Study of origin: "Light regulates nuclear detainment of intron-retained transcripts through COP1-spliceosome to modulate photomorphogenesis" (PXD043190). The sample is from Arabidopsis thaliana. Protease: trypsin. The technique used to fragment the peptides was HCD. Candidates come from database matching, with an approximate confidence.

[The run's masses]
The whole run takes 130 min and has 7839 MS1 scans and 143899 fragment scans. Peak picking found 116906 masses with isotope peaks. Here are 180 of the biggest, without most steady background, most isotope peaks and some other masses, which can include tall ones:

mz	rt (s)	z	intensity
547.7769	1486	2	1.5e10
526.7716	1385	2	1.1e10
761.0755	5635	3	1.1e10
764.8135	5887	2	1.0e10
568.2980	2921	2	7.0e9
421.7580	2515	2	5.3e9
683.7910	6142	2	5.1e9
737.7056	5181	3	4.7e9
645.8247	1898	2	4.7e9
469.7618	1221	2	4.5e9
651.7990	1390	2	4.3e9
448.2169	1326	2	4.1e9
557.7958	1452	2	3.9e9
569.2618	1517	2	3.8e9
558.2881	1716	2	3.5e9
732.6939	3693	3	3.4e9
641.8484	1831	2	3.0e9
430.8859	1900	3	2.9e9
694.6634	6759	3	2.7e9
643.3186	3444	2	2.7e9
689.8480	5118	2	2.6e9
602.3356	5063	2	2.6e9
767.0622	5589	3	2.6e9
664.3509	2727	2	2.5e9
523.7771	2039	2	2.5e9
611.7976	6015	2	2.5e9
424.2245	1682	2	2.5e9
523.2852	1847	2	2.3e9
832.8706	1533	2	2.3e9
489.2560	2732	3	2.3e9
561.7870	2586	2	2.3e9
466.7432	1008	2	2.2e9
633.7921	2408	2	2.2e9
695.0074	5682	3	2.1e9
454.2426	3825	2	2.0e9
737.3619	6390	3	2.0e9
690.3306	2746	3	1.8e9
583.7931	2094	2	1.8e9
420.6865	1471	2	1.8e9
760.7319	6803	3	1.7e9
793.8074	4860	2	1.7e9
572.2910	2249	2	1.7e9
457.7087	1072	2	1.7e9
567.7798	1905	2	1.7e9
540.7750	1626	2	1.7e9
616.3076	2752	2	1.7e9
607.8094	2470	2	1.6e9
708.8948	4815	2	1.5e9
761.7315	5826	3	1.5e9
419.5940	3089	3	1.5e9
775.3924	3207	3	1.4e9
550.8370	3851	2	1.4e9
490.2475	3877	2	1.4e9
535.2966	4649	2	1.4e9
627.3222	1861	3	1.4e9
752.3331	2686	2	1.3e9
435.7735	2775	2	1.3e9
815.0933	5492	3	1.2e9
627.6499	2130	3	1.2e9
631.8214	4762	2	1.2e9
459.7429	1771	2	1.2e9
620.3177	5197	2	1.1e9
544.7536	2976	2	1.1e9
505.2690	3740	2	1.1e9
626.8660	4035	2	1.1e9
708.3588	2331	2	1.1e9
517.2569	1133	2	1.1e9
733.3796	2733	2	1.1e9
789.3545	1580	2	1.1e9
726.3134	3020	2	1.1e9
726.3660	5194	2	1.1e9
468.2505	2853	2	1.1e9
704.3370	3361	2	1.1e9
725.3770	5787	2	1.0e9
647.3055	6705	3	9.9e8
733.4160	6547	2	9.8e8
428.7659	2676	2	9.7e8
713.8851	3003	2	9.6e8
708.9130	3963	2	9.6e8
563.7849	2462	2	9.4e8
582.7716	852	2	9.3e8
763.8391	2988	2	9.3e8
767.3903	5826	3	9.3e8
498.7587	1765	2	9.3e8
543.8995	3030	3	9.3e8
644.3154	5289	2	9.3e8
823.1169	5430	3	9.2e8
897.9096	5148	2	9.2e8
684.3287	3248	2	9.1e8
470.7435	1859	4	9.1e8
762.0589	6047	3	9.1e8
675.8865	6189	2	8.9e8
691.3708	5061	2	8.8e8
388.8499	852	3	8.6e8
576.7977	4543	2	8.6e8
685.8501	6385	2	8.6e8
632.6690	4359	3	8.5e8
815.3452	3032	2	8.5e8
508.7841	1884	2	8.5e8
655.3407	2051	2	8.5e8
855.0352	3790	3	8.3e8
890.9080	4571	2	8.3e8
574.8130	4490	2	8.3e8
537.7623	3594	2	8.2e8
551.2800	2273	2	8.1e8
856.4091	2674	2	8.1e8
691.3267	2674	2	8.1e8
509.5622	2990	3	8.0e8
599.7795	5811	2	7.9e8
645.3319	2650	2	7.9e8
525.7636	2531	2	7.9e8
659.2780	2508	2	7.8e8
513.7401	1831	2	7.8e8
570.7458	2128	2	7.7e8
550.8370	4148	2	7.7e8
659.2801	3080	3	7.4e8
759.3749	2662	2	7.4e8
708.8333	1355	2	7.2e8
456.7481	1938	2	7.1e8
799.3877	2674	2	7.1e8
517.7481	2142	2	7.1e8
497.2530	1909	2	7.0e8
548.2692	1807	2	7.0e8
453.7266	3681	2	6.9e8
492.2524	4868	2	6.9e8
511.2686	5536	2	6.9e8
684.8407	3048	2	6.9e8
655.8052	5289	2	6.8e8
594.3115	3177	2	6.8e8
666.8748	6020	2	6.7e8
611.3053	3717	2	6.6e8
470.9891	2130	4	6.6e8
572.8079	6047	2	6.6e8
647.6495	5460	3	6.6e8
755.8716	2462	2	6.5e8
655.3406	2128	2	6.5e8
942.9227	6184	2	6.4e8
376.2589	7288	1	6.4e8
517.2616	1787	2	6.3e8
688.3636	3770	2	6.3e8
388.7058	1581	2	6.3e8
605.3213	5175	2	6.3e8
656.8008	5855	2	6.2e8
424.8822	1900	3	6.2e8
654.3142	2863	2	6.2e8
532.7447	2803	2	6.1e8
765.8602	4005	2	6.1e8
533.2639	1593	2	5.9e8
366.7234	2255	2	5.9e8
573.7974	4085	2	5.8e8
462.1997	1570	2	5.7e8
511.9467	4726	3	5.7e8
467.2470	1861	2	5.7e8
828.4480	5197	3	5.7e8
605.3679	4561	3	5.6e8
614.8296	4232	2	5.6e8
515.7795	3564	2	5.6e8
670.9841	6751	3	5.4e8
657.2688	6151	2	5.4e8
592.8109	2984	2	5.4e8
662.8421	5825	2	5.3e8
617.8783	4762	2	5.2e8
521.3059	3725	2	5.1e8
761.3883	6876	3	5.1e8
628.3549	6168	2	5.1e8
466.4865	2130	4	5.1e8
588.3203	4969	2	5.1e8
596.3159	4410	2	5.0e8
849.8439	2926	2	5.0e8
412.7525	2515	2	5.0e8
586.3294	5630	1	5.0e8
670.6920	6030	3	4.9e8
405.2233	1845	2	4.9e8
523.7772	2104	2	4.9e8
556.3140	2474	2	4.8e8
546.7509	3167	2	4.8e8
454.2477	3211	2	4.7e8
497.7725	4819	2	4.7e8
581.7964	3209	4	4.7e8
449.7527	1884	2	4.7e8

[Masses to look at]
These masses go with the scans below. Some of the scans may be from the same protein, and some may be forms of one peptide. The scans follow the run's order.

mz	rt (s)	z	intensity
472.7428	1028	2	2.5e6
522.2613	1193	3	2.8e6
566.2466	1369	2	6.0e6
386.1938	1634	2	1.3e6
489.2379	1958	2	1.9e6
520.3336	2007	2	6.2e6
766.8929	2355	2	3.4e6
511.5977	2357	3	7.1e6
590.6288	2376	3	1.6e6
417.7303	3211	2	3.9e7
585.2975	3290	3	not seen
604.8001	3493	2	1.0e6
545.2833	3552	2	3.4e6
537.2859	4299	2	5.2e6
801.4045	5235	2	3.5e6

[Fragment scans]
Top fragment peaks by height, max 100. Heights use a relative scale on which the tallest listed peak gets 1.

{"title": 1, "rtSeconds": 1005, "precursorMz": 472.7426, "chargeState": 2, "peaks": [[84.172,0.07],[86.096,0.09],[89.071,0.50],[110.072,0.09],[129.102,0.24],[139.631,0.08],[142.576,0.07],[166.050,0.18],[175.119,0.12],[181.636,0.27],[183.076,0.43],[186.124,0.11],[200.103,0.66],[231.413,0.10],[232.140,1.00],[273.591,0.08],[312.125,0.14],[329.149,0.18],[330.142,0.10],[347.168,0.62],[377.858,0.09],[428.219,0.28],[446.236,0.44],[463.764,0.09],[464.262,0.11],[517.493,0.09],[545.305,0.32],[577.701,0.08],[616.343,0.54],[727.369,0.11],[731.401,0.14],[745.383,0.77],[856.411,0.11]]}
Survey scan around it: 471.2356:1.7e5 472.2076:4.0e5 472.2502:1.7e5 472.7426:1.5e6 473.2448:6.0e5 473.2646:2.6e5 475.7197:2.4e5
Likeliest peptide: AQEVAGDVR
Match confidence: 0.99
Could also be: none
Peak labels: 175.119 -> y1+; 183.076 -> b2-NH3+; 200.103 -> b2+; 329.149 -> b3+; 428.219 -> b4+; 446.236 -> y4+; 616.343 -> y6+; 727.369 -> y7-H2O+; 745.383 -> y7+; 856.411 -> y8-NH3+

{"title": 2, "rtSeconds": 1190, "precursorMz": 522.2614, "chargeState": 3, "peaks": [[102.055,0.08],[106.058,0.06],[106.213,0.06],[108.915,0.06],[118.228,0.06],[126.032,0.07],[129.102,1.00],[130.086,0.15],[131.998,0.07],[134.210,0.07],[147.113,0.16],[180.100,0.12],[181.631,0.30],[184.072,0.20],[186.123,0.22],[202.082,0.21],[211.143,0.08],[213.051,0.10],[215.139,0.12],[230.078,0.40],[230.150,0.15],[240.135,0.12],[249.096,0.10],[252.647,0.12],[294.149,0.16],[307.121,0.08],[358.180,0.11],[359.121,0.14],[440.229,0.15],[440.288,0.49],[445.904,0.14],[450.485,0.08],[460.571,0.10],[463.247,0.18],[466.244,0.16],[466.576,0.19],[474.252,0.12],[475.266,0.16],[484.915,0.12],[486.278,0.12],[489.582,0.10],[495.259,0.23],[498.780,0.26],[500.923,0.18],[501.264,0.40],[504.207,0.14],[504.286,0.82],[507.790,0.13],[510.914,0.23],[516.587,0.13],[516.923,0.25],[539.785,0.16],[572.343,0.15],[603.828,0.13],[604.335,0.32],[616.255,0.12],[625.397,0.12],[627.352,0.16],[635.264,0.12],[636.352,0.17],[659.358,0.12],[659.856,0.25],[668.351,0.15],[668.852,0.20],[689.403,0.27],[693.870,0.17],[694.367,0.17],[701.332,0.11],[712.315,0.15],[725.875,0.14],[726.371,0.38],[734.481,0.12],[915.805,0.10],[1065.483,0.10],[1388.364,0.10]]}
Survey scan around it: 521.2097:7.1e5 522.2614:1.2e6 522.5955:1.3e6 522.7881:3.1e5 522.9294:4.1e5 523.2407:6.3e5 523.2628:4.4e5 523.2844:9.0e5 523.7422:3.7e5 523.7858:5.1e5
Likeliest peptide: NDEKELM[Oxidation]GKPLM[Oxidation]K
Match confidence: 0.99
Could also be: none
Peak labels: 102.055 -> immonium E; 129.102 -> y1-H2O+; 130.086 -> y1-NH3+; 147.113 -> y1+; 202.082 -> a2+; 213.051 -> b2-NH3+; 230.078 -> b2+; 230.150 -> y2-CH4SO+; 252.647 -> y4++; 294.149 -> y2+; 358.180 -> internal-PLM[Oxidation]; 359.121 -> b3+; 440.288 -> y4-CH4SO+; 445.904 -> y11+++; 475.266 -> y8++; 486.278 -> y4-H2O+; 504.286 -> y4+; 507.790 -> y9-CH4SO++; 516.587 -> prec-NH3+++; 539.785 -> y9++; 603.828 -> y10++; 616.255 -> b5+; 636.352 -> y11-CH4SO++; 668.351 -> y11++; 668.852 -> y11++ iso1; 689.403 -> y6+; 693.870 -> y12-CH4SO++; 694.367 -> y12-CH4SO++ iso1; 712.315 -> b6-NH3+; 725.875 -> y12++

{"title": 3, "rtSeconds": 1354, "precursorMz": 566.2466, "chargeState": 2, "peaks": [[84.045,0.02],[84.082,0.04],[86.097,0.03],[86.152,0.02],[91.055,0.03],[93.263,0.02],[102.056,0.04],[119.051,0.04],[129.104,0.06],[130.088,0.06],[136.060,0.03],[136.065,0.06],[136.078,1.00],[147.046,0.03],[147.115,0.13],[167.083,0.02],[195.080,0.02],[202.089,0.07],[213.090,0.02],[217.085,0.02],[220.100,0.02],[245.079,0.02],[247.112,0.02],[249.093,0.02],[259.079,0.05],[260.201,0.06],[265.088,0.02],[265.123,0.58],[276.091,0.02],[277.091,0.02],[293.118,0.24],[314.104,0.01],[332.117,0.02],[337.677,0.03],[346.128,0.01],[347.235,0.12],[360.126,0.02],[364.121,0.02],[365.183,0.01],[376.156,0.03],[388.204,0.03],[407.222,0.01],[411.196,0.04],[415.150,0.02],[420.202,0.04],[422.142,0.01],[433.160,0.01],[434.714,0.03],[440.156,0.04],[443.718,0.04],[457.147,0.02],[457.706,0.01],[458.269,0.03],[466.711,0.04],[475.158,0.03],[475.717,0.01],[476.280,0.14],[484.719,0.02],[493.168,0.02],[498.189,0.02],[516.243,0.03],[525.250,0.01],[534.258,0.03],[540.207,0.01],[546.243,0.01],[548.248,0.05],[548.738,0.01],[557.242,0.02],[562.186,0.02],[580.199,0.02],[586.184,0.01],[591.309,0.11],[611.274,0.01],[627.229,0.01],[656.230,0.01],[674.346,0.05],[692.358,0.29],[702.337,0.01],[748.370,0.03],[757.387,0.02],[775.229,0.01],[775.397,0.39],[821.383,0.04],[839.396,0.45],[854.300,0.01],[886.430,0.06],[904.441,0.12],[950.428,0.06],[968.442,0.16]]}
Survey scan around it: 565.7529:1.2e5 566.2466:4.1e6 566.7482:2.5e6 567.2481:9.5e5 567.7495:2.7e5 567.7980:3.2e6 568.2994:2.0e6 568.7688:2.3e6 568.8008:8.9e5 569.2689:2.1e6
Likeliest peptide: YEM[Oxidation]TDESLK
Match confidence: 0.99
Could also be: none
Peak labels: 84.045 -> immonium E-H2O; 84.082 -> immonium K-NH3; 86.097 -> immonium L/I; 102.056 -> immonium E; 129.104 -> y1-H2O+; 130.088 -> y1-NH3+; 136.078 -> immonium Y; 147.115 -> y1+; 217.085 -> internal-TD; 245.079 -> internal-DE; 249.093 -> internal-M[Oxidation]T; 259.079 -> internal-EM[Oxidation]-H2O; 260.201 -> y2+; 265.123 -> a2+; 277.091 -> internal-EM[Oxidation]; 293.118 -> b2+; 314.104 -> internal-DES-H2O; 332.117 -> internal-DES; 337.677 -> y6-H2O++; 346.128 -> internal-TDE; 347.235 -> y3+; 364.121 -> internal-M[Oxidation]TD; 376.156 -> b3-CH4SO+; 388.204 -> y7-CH4SO++; 411.196 -> y7-H2O++; 420.202 -> y7++; 422.142 -> b3-H2O+; 433.160 -> internal-TDES; 440.156 -> b3+; 458.269 -> y4-H2O+; 475.717 -> y8-H2O++; 476.280 -> y4+; 484.719 -> y8++; 493.168 -> internal-EM[Oxidation]TD; 534.258 -> prec-CH4SO++; 591.309 -> y5+; 656.230 -> b5+; 674.346 -> y6-H2O+; 692.358 -> y6+; 775.397 -> y7-CH4SO+; 821.383 -> y7-H2O+; 839.396 -> y7+; 854.300 -> b7-H2O+; 904.441 -> y8-CH4SO+; 950.428 -> y8-H2O+; 968.442 -> y8+

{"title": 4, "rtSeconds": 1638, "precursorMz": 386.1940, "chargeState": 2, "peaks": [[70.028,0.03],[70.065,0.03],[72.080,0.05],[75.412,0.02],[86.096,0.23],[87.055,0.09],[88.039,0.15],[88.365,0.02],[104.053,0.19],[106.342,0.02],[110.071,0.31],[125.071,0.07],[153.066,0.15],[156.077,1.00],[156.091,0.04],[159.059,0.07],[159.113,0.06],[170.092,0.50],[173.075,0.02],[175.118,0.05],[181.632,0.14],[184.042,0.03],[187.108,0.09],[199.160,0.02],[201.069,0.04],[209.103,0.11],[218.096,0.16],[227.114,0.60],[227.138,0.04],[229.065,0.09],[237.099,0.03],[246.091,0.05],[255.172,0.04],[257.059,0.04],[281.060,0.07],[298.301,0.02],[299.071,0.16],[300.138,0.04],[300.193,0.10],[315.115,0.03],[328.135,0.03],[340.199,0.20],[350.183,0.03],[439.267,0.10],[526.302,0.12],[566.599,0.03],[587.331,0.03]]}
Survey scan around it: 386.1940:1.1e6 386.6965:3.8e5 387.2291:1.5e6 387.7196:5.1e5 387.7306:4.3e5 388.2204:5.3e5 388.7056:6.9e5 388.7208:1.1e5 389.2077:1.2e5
Likeliest peptide: NMSVIAH
Match confidence: 0.98
Could also be: none
Peak labels: 72.080 -> immonium V; 86.096 -> immonium L/I; 87.055 -> a1+; 104.053 -> immonium M; 110.071 -> immonium H; 156.077 -> y1+; 159.113 -> internal-SV-CO; 187.108 -> internal-SV; 209.103 -> y2-H2O+; 218.096 -> a2+; 227.114 -> y2+; 229.065 -> b2-NH3+; 246.091 -> b2+; 300.193 -> internal-SVI; 315.115 -> b3-H2O+; 340.199 -> y3+; 439.267 -> y4+; 526.302 -> y5+

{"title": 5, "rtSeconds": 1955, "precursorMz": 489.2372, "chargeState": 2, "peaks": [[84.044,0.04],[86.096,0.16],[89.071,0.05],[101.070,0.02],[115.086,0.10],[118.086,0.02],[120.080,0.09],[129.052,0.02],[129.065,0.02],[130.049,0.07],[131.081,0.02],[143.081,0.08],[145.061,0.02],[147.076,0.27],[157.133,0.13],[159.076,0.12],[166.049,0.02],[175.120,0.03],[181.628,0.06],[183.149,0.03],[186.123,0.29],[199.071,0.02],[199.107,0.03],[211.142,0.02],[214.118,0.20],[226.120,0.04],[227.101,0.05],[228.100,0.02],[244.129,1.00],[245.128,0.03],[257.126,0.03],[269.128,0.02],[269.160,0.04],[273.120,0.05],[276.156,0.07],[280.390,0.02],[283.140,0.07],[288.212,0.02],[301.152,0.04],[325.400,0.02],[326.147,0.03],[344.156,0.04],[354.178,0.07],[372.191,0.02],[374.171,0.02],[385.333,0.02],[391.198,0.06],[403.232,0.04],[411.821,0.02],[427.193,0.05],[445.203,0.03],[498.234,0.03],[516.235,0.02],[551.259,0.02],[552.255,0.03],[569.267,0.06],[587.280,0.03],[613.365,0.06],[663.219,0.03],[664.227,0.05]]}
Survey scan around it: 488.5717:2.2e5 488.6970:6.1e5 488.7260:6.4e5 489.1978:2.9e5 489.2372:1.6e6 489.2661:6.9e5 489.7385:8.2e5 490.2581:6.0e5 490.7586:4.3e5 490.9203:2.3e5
Likeliest peptide: AATSGQAFPQ
Match confidence: 0.95
Could also be: none
Peak labels: 84.044 -> immonium Q-NH3; 101.070 -> immonium Q; 115.086 -> a2+; 120.080 -> immonium F; 129.065 -> y1-H2O+; 130.049 -> y1-NH3+; 143.081 -> b2+; 145.061 -> internal-SG; 147.076 -> y1+; 226.120 -> b3-H2O+; 227.101 -> y2-NH3+; 244.129 -> b3+; 245.128 -> internal-FP; 257.126 -> internal-GQA; 273.120 -> internal-SGQ; 344.156 -> internal-SGQA; 374.171 -> y3-NH3+; 391.198 -> y3+; 445.203 -> y4-NH3+; 498.234 -> b6-H2O+; 516.235 -> b6+; 569.267 -> b7-H2O+; 587.280 -> b7+

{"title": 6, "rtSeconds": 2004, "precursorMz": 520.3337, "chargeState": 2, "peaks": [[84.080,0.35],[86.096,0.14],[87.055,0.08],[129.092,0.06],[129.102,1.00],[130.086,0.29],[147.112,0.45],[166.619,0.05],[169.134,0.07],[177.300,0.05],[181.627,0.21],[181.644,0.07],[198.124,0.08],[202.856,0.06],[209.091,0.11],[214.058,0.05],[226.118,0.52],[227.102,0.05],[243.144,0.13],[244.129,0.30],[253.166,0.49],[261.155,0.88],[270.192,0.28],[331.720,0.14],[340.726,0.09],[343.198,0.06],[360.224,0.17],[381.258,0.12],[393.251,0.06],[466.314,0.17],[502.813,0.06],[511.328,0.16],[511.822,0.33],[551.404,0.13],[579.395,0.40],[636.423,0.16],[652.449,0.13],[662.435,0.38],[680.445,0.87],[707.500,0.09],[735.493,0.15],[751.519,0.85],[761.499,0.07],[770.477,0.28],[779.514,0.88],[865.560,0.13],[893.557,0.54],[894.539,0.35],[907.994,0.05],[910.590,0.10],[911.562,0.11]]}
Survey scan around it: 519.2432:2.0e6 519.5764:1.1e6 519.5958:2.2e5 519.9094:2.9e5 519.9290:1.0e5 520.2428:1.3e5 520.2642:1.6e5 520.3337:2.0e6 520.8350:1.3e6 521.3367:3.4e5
Likeliest peptide: IRPVLTVNK
Match confidence: 0.99
Could also be: none
Peak labels: 84.080 -> immonium K-NH3; 86.096 -> immonium L/I; 87.055 -> immonium N; 129.102 -> y1-H2O+; 130.086 -> y1-NH3+; 147.112 -> y1+; 243.144 -> y2-H2O+; 244.129 -> y2-NH3+; 253.166 -> b2-NH3+; 261.155 -> y2+; 270.192 -> b2+; 331.720 -> b6-H2O++; 340.726 -> b6++; 343.198 -> y3-NH3+; 360.224 -> y3+; 381.258 -> b7-H2O++; 466.314 -> b4+; 511.328 -> prec-H2O++; 511.822 -> prec-NH3++; 551.404 -> a5+; 579.395 -> b5+; 652.449 -> a6+; 662.435 -> b6-H2O+; 680.445 -> b6+; 751.519 -> a7+; 761.499 -> b7-H2O+; 770.477 -> y7+; 779.514 -> b7+; 865.560 -> a8+; 893.557 -> b8+

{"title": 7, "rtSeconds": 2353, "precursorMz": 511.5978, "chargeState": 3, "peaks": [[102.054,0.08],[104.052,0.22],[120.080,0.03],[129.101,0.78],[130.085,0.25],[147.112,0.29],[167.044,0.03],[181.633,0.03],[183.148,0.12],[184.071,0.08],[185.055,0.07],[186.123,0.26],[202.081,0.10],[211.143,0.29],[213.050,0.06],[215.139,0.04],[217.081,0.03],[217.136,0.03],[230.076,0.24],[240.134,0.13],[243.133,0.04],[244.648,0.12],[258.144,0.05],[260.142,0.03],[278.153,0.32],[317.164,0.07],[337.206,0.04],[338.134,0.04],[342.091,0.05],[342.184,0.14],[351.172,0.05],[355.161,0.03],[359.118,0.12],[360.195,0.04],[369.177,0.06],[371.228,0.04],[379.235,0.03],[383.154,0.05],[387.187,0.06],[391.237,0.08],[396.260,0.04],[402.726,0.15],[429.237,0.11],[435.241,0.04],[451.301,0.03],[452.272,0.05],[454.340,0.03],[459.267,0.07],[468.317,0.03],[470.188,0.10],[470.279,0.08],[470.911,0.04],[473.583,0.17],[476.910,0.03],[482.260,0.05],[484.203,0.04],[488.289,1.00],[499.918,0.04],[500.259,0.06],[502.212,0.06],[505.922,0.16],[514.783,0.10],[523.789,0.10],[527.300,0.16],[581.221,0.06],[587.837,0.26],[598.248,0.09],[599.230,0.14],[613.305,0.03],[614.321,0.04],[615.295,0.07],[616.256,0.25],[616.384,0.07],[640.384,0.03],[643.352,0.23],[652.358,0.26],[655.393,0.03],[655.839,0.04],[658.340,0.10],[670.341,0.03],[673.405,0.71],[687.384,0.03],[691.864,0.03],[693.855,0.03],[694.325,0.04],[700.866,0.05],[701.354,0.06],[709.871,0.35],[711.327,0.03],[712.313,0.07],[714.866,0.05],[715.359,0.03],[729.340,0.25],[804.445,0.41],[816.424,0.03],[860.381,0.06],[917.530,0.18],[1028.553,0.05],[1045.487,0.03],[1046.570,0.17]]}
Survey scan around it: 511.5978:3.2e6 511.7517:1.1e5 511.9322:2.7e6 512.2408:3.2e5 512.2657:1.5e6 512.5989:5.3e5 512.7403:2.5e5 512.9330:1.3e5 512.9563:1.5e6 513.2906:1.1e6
Relative to scan 2, this peptide measures about 31.99 Da lighter. The peaks in common include that scan's b2+, b3+, b5+ and y1+. Moved by the same mass, divided by the ion's charge: scan 2's y8++ to 459.267, y9++ to 523.789, y10++ to 587.837, y11++ to 652.358, y11+++ to 435.241.
Likeliest peptide: NDEKELMGKPLMK
Match confidence: 0.99
Could also be: none
Peak labels: 102.054 -> immonium E; 104.052 -> immonium M; 129.101 -> y1-H2O+; 130.085 -> y1-NH3+; 147.112 -> y1+; 183.148 -> internal-PL-CO; 186.123 -> internal-GK; 202.081 -> a2+; 211.143 -> internal-PL; 213.050 -> b2-NH3+; 215.139 -> internal-EL-CO; 230.076 -> b2+; 240.134 -> internal-EK-H2O; 243.133 -> internal-EL; 244.648 -> y4++; 258.144 -> internal-EK; 260.142 -> y2-H2O+; 278.153 -> y2+; 317.164 -> internal-MGK; 337.206 -> y6++; 342.091 -> b3-NH3+; 342.184 -> internal-PLM; 359.118 -> b3+; 369.177 -> internal-EKE-H2O; 371.228 -> internal-KEL; 387.187 -> internal-EKE; 391.237 -> y3+; 396.260 -> internal-GKPL; 402.726 -> y7++; 435.241 -> y11+++; 459.267 -> y8++; 470.188 -> b4-NH3+; 470.279 -> y4-H2O+; 473.583 -> y12+++; 488.289 -> y4+; 502.212 -> internal-DEKE; 505.922 -> prec-NH3+++; 514.783 -> y9-H2O++; 523.789 -> y9++; 587.837 -> y10++; 598.248 -> b5-H2O+; 599.230 -> b5-NH3+; 616.256 -> b5+; 616.384 -> y5+; 643.352 -> y11-H2O++; 652.358 -> y11++; 673.405 -> y6+; 700.866 -> y12-H2O++; 701.354 -> y12-NH3++; 709.871 -> y12++; 711.327 -> b6-H2O+; 712.313 -> b6-NH3+; 729.340 -> b6+; 804.445 -> y7+; 860.381 -> b7+; 917.530 -> y8+; 1028.553 -> y9-H2O+; 1045.487 -> b9+; 1046.570 -> y9+

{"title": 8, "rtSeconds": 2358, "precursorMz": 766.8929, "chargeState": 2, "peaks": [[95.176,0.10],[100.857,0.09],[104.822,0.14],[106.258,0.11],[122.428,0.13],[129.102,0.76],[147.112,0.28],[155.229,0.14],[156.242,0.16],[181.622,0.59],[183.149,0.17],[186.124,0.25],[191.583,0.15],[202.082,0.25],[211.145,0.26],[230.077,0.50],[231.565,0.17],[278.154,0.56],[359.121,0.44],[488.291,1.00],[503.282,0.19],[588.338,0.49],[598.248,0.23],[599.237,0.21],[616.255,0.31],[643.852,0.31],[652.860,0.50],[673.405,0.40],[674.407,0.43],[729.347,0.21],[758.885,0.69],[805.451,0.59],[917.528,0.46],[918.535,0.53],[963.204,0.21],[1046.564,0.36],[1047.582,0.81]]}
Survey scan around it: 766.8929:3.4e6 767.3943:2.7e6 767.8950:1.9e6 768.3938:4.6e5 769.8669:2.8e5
Same neutral mass as scan 7, at another charge and at about the same time. Recurring here: that scan's b5+, b6+, y1+, y2+, y4+, y6+, y8+ and y9+.
Likeliest peptide: NDEKELMGKPLMK
Match confidence: 0.99
Could also be: none
Peak labels: 129.102 -> y1-H2O+; 147.112 -> y1+; 183.149 -> internal-PL-CO; 186.124 -> internal-GK; 202.082 -> a2+; 211.145 -> internal-PL; 230.077 -> b2+; 278.154 -> y2+; 359.121 -> b3+; 488.291 -> y4+; 598.248 -> b5-H2O+; 599.237 -> b5-NH3+; 616.255 -> b5+; 643.852 -> y11-NH3++; 673.405 -> y6+; 729.347 -> b6+; 917.528 -> y8+; 918.535 -> y8+ iso1; 1046.564 -> y9+

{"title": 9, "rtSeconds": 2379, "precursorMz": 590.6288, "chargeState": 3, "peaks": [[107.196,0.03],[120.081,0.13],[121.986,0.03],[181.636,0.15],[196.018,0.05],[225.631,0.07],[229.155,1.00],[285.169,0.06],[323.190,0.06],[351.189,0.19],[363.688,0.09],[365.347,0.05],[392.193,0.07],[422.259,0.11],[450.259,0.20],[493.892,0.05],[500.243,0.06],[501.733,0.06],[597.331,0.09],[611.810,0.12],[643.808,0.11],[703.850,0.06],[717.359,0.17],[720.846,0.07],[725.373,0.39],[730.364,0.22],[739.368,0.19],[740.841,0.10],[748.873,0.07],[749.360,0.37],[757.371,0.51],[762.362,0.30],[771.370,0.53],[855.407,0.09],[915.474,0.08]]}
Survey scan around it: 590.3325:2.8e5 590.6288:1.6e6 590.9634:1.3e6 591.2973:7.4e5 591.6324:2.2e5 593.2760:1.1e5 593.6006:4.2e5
Likeliest peptide: RGHVFEEM[Oxidation]QRPGTPL
Match confidence: 0.98
Could also be: none
Peak labels: 120.081 -> immonium F; 225.631 -> b4++; 229.155 -> y2+; 285.169 -> internal-QR; 323.190 -> a3+; 351.189 -> b3+; 363.688 -> b6++; 450.259 -> b4+; 501.733 -> b8++; 597.331 -> b5+; 643.808 -> b10++; 720.846 -> b12++; 762.362 -> b13-H2O++; 771.370 -> b13++; 855.407 -> b7+; 915.474 -> y8+

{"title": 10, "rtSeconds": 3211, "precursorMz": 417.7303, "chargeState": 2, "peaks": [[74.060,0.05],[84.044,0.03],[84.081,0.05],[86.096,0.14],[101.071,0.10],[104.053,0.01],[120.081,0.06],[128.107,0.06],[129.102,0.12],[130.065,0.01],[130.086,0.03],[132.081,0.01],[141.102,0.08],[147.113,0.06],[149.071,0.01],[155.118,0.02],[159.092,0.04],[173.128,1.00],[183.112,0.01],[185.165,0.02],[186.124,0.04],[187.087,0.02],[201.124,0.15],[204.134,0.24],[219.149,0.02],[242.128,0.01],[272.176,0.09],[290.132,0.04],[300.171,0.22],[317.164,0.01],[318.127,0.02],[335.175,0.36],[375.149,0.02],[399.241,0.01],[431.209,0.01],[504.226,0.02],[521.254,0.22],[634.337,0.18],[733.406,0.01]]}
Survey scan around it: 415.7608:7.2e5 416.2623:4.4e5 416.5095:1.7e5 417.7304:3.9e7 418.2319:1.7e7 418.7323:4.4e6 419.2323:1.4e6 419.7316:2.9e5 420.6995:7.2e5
Likeliest peptide: TVIWMGK
Match confidence: 0.99
Could also be: none
Peak labels: 74.060 -> a1+; 84.081 -> immonium K-NH3; 86.096 -> immonium L/I; 104.053 -> immonium M; 129.102 -> y1-H2O+; 130.086 -> y1-NH3+; 147.113 -> y1+; 159.092 -> immonium W; 173.128 -> a2+; 183.112 -> b2-H2O+; 186.124 -> y2-H2O+; 201.124 -> b2+; 204.134 -> y2+; 272.176 -> internal-IW-CO; 290.132 -> internal-WM-CO; 300.171 -> internal-IW; 317.164 -> y3-H2O+; 318.127 -> internal-WM; 335.175 -> y3+; 375.149 -> internal-WMG; 399.241 -> internal-VIW; 431.209 -> internal-IWM; 504.226 -> y4-NH3+; 521.254 -> y4+; 634.337 -> y5+; 733.406 -> y6+

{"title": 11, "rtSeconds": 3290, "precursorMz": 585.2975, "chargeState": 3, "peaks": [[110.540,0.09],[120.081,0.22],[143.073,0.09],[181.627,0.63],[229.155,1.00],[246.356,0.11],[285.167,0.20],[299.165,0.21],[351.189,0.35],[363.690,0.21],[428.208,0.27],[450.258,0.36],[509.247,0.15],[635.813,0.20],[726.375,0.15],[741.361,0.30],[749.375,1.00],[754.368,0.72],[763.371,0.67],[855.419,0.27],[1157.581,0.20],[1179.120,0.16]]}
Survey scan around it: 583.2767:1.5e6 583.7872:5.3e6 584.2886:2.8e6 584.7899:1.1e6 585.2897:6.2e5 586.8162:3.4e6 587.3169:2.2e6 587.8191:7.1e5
Against scan 9, this peptide measures about 15.99 Da lighter. Shared peaks include scan 9's b3+, b4+, b6++, b7+ and y2+. Shifted by that mass, divided by the ion's charge: scan 9's b10++ to 635.813, b13++ to 763.371.
Likeliest peptide: RGHVFEEMQRPGTPL
Match confidence: 0.99
Could also be: none
Peak labels: 120.081 -> immonium F; 229.155 -> y2+; 285.167 -> internal-QR; 299.165 -> b5++; 351.189 -> b3+; 363.690 -> b6++; 428.208 -> b7++; 450.258 -> b4+; 635.813 -> b10++; 726.375 -> b6+; 754.368 -> b13-H2O++; 763.371 -> b13++; 855.419 -> b7+; 1157.581 -> y10+

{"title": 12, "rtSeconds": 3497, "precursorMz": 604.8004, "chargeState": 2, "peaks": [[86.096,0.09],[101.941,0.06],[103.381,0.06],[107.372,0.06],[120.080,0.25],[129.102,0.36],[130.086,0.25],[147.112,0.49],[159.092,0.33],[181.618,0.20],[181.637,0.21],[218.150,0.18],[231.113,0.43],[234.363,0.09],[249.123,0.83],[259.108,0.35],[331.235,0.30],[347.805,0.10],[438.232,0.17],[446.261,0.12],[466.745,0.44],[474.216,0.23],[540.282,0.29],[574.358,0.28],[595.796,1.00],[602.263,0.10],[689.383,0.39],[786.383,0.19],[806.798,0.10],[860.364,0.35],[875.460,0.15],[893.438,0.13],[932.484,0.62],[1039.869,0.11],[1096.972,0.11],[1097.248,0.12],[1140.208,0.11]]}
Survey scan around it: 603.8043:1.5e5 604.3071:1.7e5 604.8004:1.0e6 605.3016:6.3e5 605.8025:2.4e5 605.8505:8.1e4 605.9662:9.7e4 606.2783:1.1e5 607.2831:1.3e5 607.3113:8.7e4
Likeliest peptide: EFGWDKDLAK
Match confidence: 0.99
Could also be: none
Peak labels: 86.096 -> immonium L/I; 120.080 -> immonium F; 129.102 -> y1-H2O+; 130.086 -> y1-NH3+; 147.112 -> y1+; 159.092 -> immonium W; 218.150 -> y2+; 249.123 -> a2+; 259.108 -> b2-H2O+; 331.235 -> y3+; 438.232 -> y7++; 446.261 -> y4+; 466.745 -> y8++; 540.282 -> y9++; 574.358 -> y5+; 595.796 -> prec-H2O++; 689.383 -> y6+; 860.364 -> b7-H2O+; 875.460 -> y7+; 932.484 -> y8+

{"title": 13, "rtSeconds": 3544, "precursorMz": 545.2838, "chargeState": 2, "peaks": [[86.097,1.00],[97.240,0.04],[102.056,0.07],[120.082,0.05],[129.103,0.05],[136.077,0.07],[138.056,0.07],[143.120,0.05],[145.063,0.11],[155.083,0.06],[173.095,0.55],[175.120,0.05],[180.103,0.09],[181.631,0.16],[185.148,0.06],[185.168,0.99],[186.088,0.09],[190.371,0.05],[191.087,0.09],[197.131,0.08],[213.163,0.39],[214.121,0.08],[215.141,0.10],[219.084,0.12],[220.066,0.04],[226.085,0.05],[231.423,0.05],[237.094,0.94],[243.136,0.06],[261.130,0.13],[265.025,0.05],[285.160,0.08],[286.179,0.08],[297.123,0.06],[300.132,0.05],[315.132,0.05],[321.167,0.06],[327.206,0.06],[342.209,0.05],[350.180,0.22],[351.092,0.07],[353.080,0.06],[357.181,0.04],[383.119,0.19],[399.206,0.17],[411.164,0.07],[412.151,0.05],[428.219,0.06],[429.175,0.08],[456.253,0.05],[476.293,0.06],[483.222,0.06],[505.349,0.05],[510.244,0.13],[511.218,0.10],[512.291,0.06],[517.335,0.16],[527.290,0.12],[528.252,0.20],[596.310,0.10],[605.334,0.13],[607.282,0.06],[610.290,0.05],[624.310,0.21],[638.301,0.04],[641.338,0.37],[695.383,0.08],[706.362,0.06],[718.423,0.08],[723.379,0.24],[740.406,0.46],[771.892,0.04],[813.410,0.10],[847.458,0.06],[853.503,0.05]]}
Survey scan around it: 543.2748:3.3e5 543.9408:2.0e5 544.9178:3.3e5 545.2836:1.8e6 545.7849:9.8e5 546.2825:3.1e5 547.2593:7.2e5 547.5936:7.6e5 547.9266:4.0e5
Likeliest peptide: VIENANVIM[Oxidation]A
Match confidence: 0.99
Could also be: none
Peak labels: 86.097 -> immonium L/I; 102.056 -> immonium E; 173.095 -> y2-CH4SO+; 185.168 -> a2+; 213.163 -> b2+; 214.121 -> internal-NV; 215.141 -> internal-IE-CO; 219.084 -> y2-H2O+; 237.094 -> y2+; 243.136 -> internal-IE; 261.130 -> internal-IM[Oxidation]; 285.160 -> internal-ANV; 286.179 -> y3-CH4SO+; 327.206 -> internal-NVI; 342.209 -> b3+; 350.180 -> y3+; 357.181 -> internal-IEN; 399.206 -> internal-NANV; 428.219 -> internal-IENA; 456.253 -> b4+; 527.290 -> b5+; 624.310 -> b6-NH3+; 641.338 -> b6+; 723.379 -> b7-NH3+; 740.406 -> b7+

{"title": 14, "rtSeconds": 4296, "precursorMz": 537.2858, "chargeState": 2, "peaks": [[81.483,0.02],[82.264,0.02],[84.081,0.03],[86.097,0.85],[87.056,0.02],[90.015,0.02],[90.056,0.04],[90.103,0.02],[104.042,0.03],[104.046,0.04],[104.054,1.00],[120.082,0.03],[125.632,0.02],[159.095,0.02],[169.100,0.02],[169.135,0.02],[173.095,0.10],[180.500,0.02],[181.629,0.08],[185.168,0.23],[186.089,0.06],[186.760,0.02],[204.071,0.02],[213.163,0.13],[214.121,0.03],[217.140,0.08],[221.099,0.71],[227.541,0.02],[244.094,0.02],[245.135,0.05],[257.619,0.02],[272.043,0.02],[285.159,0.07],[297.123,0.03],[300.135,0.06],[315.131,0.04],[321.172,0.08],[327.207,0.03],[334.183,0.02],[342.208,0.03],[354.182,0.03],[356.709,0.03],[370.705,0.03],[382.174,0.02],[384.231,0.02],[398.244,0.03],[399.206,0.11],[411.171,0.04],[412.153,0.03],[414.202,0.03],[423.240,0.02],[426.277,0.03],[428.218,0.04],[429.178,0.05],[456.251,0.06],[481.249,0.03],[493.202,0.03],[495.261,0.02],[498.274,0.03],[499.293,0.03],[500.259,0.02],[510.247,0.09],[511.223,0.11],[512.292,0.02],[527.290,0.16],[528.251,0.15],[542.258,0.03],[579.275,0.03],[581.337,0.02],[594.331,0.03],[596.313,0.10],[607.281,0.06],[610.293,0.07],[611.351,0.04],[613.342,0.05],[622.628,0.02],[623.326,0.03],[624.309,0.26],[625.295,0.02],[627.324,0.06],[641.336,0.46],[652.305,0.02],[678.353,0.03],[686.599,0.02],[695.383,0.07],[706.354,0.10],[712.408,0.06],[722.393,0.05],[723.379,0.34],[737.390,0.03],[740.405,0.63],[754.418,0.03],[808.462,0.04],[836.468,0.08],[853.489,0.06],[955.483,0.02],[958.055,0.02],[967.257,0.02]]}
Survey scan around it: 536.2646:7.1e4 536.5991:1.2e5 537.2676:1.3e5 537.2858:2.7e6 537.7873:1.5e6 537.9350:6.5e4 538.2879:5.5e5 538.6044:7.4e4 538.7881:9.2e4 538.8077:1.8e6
Compared with scan 13, the neutral mass is about 16.00 Da lighter. Shared peaks include that scan's b2+, b3+, b4+, b5+, b6+ and b7+. Shifted by that mass: that scan's y2+ to 221.099, y3+ to 334.183.
Likeliest peptide: VIENANVIMA
Match confidence: 0.99
Could also be: none
Peak labels: 86.097 -> immonium L/I; 87.056 -> immonium N; 90.056 -> y1+; 104.054 -> immonium M; 185.168 -> a2+; 186.089 -> internal-NA; 213.163 -> b2+; 214.121 -> internal-NV; 217.140 -> internal-IM-CO; 221.099 -> y2+; 244.094 -> internal-EN; 245.135 -> internal-IM; 285.159 -> internal-ANV; 300.135 -> internal-NAN; 327.207 -> internal-NVI; 334.183 -> y3+; 342.208 -> b3+; 398.244 -> internal-ANVI; 399.206 -> internal-NANV; 428.218 -> internal-IENA; 429.178 -> internal-ENAN; 456.251 -> b4+; 499.293 -> a5+; 527.290 -> b5+; 613.342 -> a6+; 623.326 -> b6-H2O+; 624.309 -> b6-NH3+; 641.336 -> b6+; 712.408 -> a7+; 722.393 -> b7-H2O+; 723.379 -> b7-NH3+; 740.405 -> b7+; 836.468 -> b8-NH3+; 853.489 -> b8+

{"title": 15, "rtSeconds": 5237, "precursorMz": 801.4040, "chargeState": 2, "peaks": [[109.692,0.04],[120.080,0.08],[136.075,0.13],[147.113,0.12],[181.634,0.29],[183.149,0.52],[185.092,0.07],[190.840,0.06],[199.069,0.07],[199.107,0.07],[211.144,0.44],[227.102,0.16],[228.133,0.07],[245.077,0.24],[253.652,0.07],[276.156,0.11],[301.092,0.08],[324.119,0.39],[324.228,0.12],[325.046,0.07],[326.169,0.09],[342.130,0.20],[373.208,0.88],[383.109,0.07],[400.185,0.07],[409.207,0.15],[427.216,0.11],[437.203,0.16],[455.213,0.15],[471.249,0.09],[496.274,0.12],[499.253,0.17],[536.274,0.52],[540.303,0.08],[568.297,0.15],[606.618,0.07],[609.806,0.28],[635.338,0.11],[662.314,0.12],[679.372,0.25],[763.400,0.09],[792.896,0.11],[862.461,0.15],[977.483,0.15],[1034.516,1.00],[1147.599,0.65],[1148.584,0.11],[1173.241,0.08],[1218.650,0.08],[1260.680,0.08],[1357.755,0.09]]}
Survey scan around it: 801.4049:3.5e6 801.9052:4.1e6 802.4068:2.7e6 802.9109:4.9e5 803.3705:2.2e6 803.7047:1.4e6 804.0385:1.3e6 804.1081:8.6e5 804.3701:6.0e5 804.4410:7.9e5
Likeliest peptide: EDPLLGDVQVYPEK
Match confidence: 0.99
Could also be: none
Peak labels: 136.075 -> immonium Y; 147.113 -> y1+; 183.149 -> internal-PL-CO; 199.107 -> internal-PE-CO; 211.144 -> internal-PL; 227.102 -> internal-PE; 228.133 -> internal-VQ; 245.077 -> b2+; 276.156 -> y2+; 324.119 -> b3-H2O+; 324.228 -> internal-PLL; 326.169 -> internal-DPL; 342.130 -> b3+; 373.208 -> y3+; 400.185 -> internal-GDVQ; 427.216 -> a4+; 437.203 -> b4-H2O+; 455.213 -> b4+; 496.274 -> internal-PLLGD; 536.274 -> y4+; 540.303 -> a5+; 568.297 -> b5+; 635.338 -> y5+; 679.372 -> y12++; 763.400 -> y6+; 792.896 -> prec-NH3++; 862.461 -> y7+; 1034.516 -> y9+; 1147.599 -> y10+; 1260.680 -> y11+

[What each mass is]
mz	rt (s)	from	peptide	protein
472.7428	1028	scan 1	AQEVAGDVR	LOS1
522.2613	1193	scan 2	NDEKELM[Oxidation]GKPLM[Oxidation]K	LOS1
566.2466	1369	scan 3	YEM[Oxidation]TDESLK	LOS1
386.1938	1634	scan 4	NMSVIAH	LOS1
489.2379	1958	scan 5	AATSGQAFPQ	LOS1
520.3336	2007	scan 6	IRPVLTVNK	LOS1
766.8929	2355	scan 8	NDEKELMGKPLMK	LOS1
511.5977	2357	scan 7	NDEKELMGKPLMK	LOS1
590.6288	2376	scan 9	RGHVFEEM[Oxidation]QRPGTPL	LOS1
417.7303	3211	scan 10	TVIWMGK	LOS1
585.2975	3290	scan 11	RGHVFEEMQRPGTPL	LOS1
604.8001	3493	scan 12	EFGWDKDLAK	LOS1
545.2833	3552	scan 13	VIENANVIM[Oxidation]A	LOS1
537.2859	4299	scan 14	VIENANVIMA	LOS1
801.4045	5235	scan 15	EDPLLGDVQVYPEK	LOS1

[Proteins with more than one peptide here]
- Scans 1, 2, 3, 4, 5, 6, 7, 8, 9, 10, 11, 12, 13, 14 and 15: 11 peptides of Elongation factor 2 (LOS1, Q9ASR1). These scans cover residues 21-27, 47-55, 79-87, 151-159, 181-190, 193-206, 307-319, 432-438, 623-632, 752-766 and 787-796 of its 843 residues.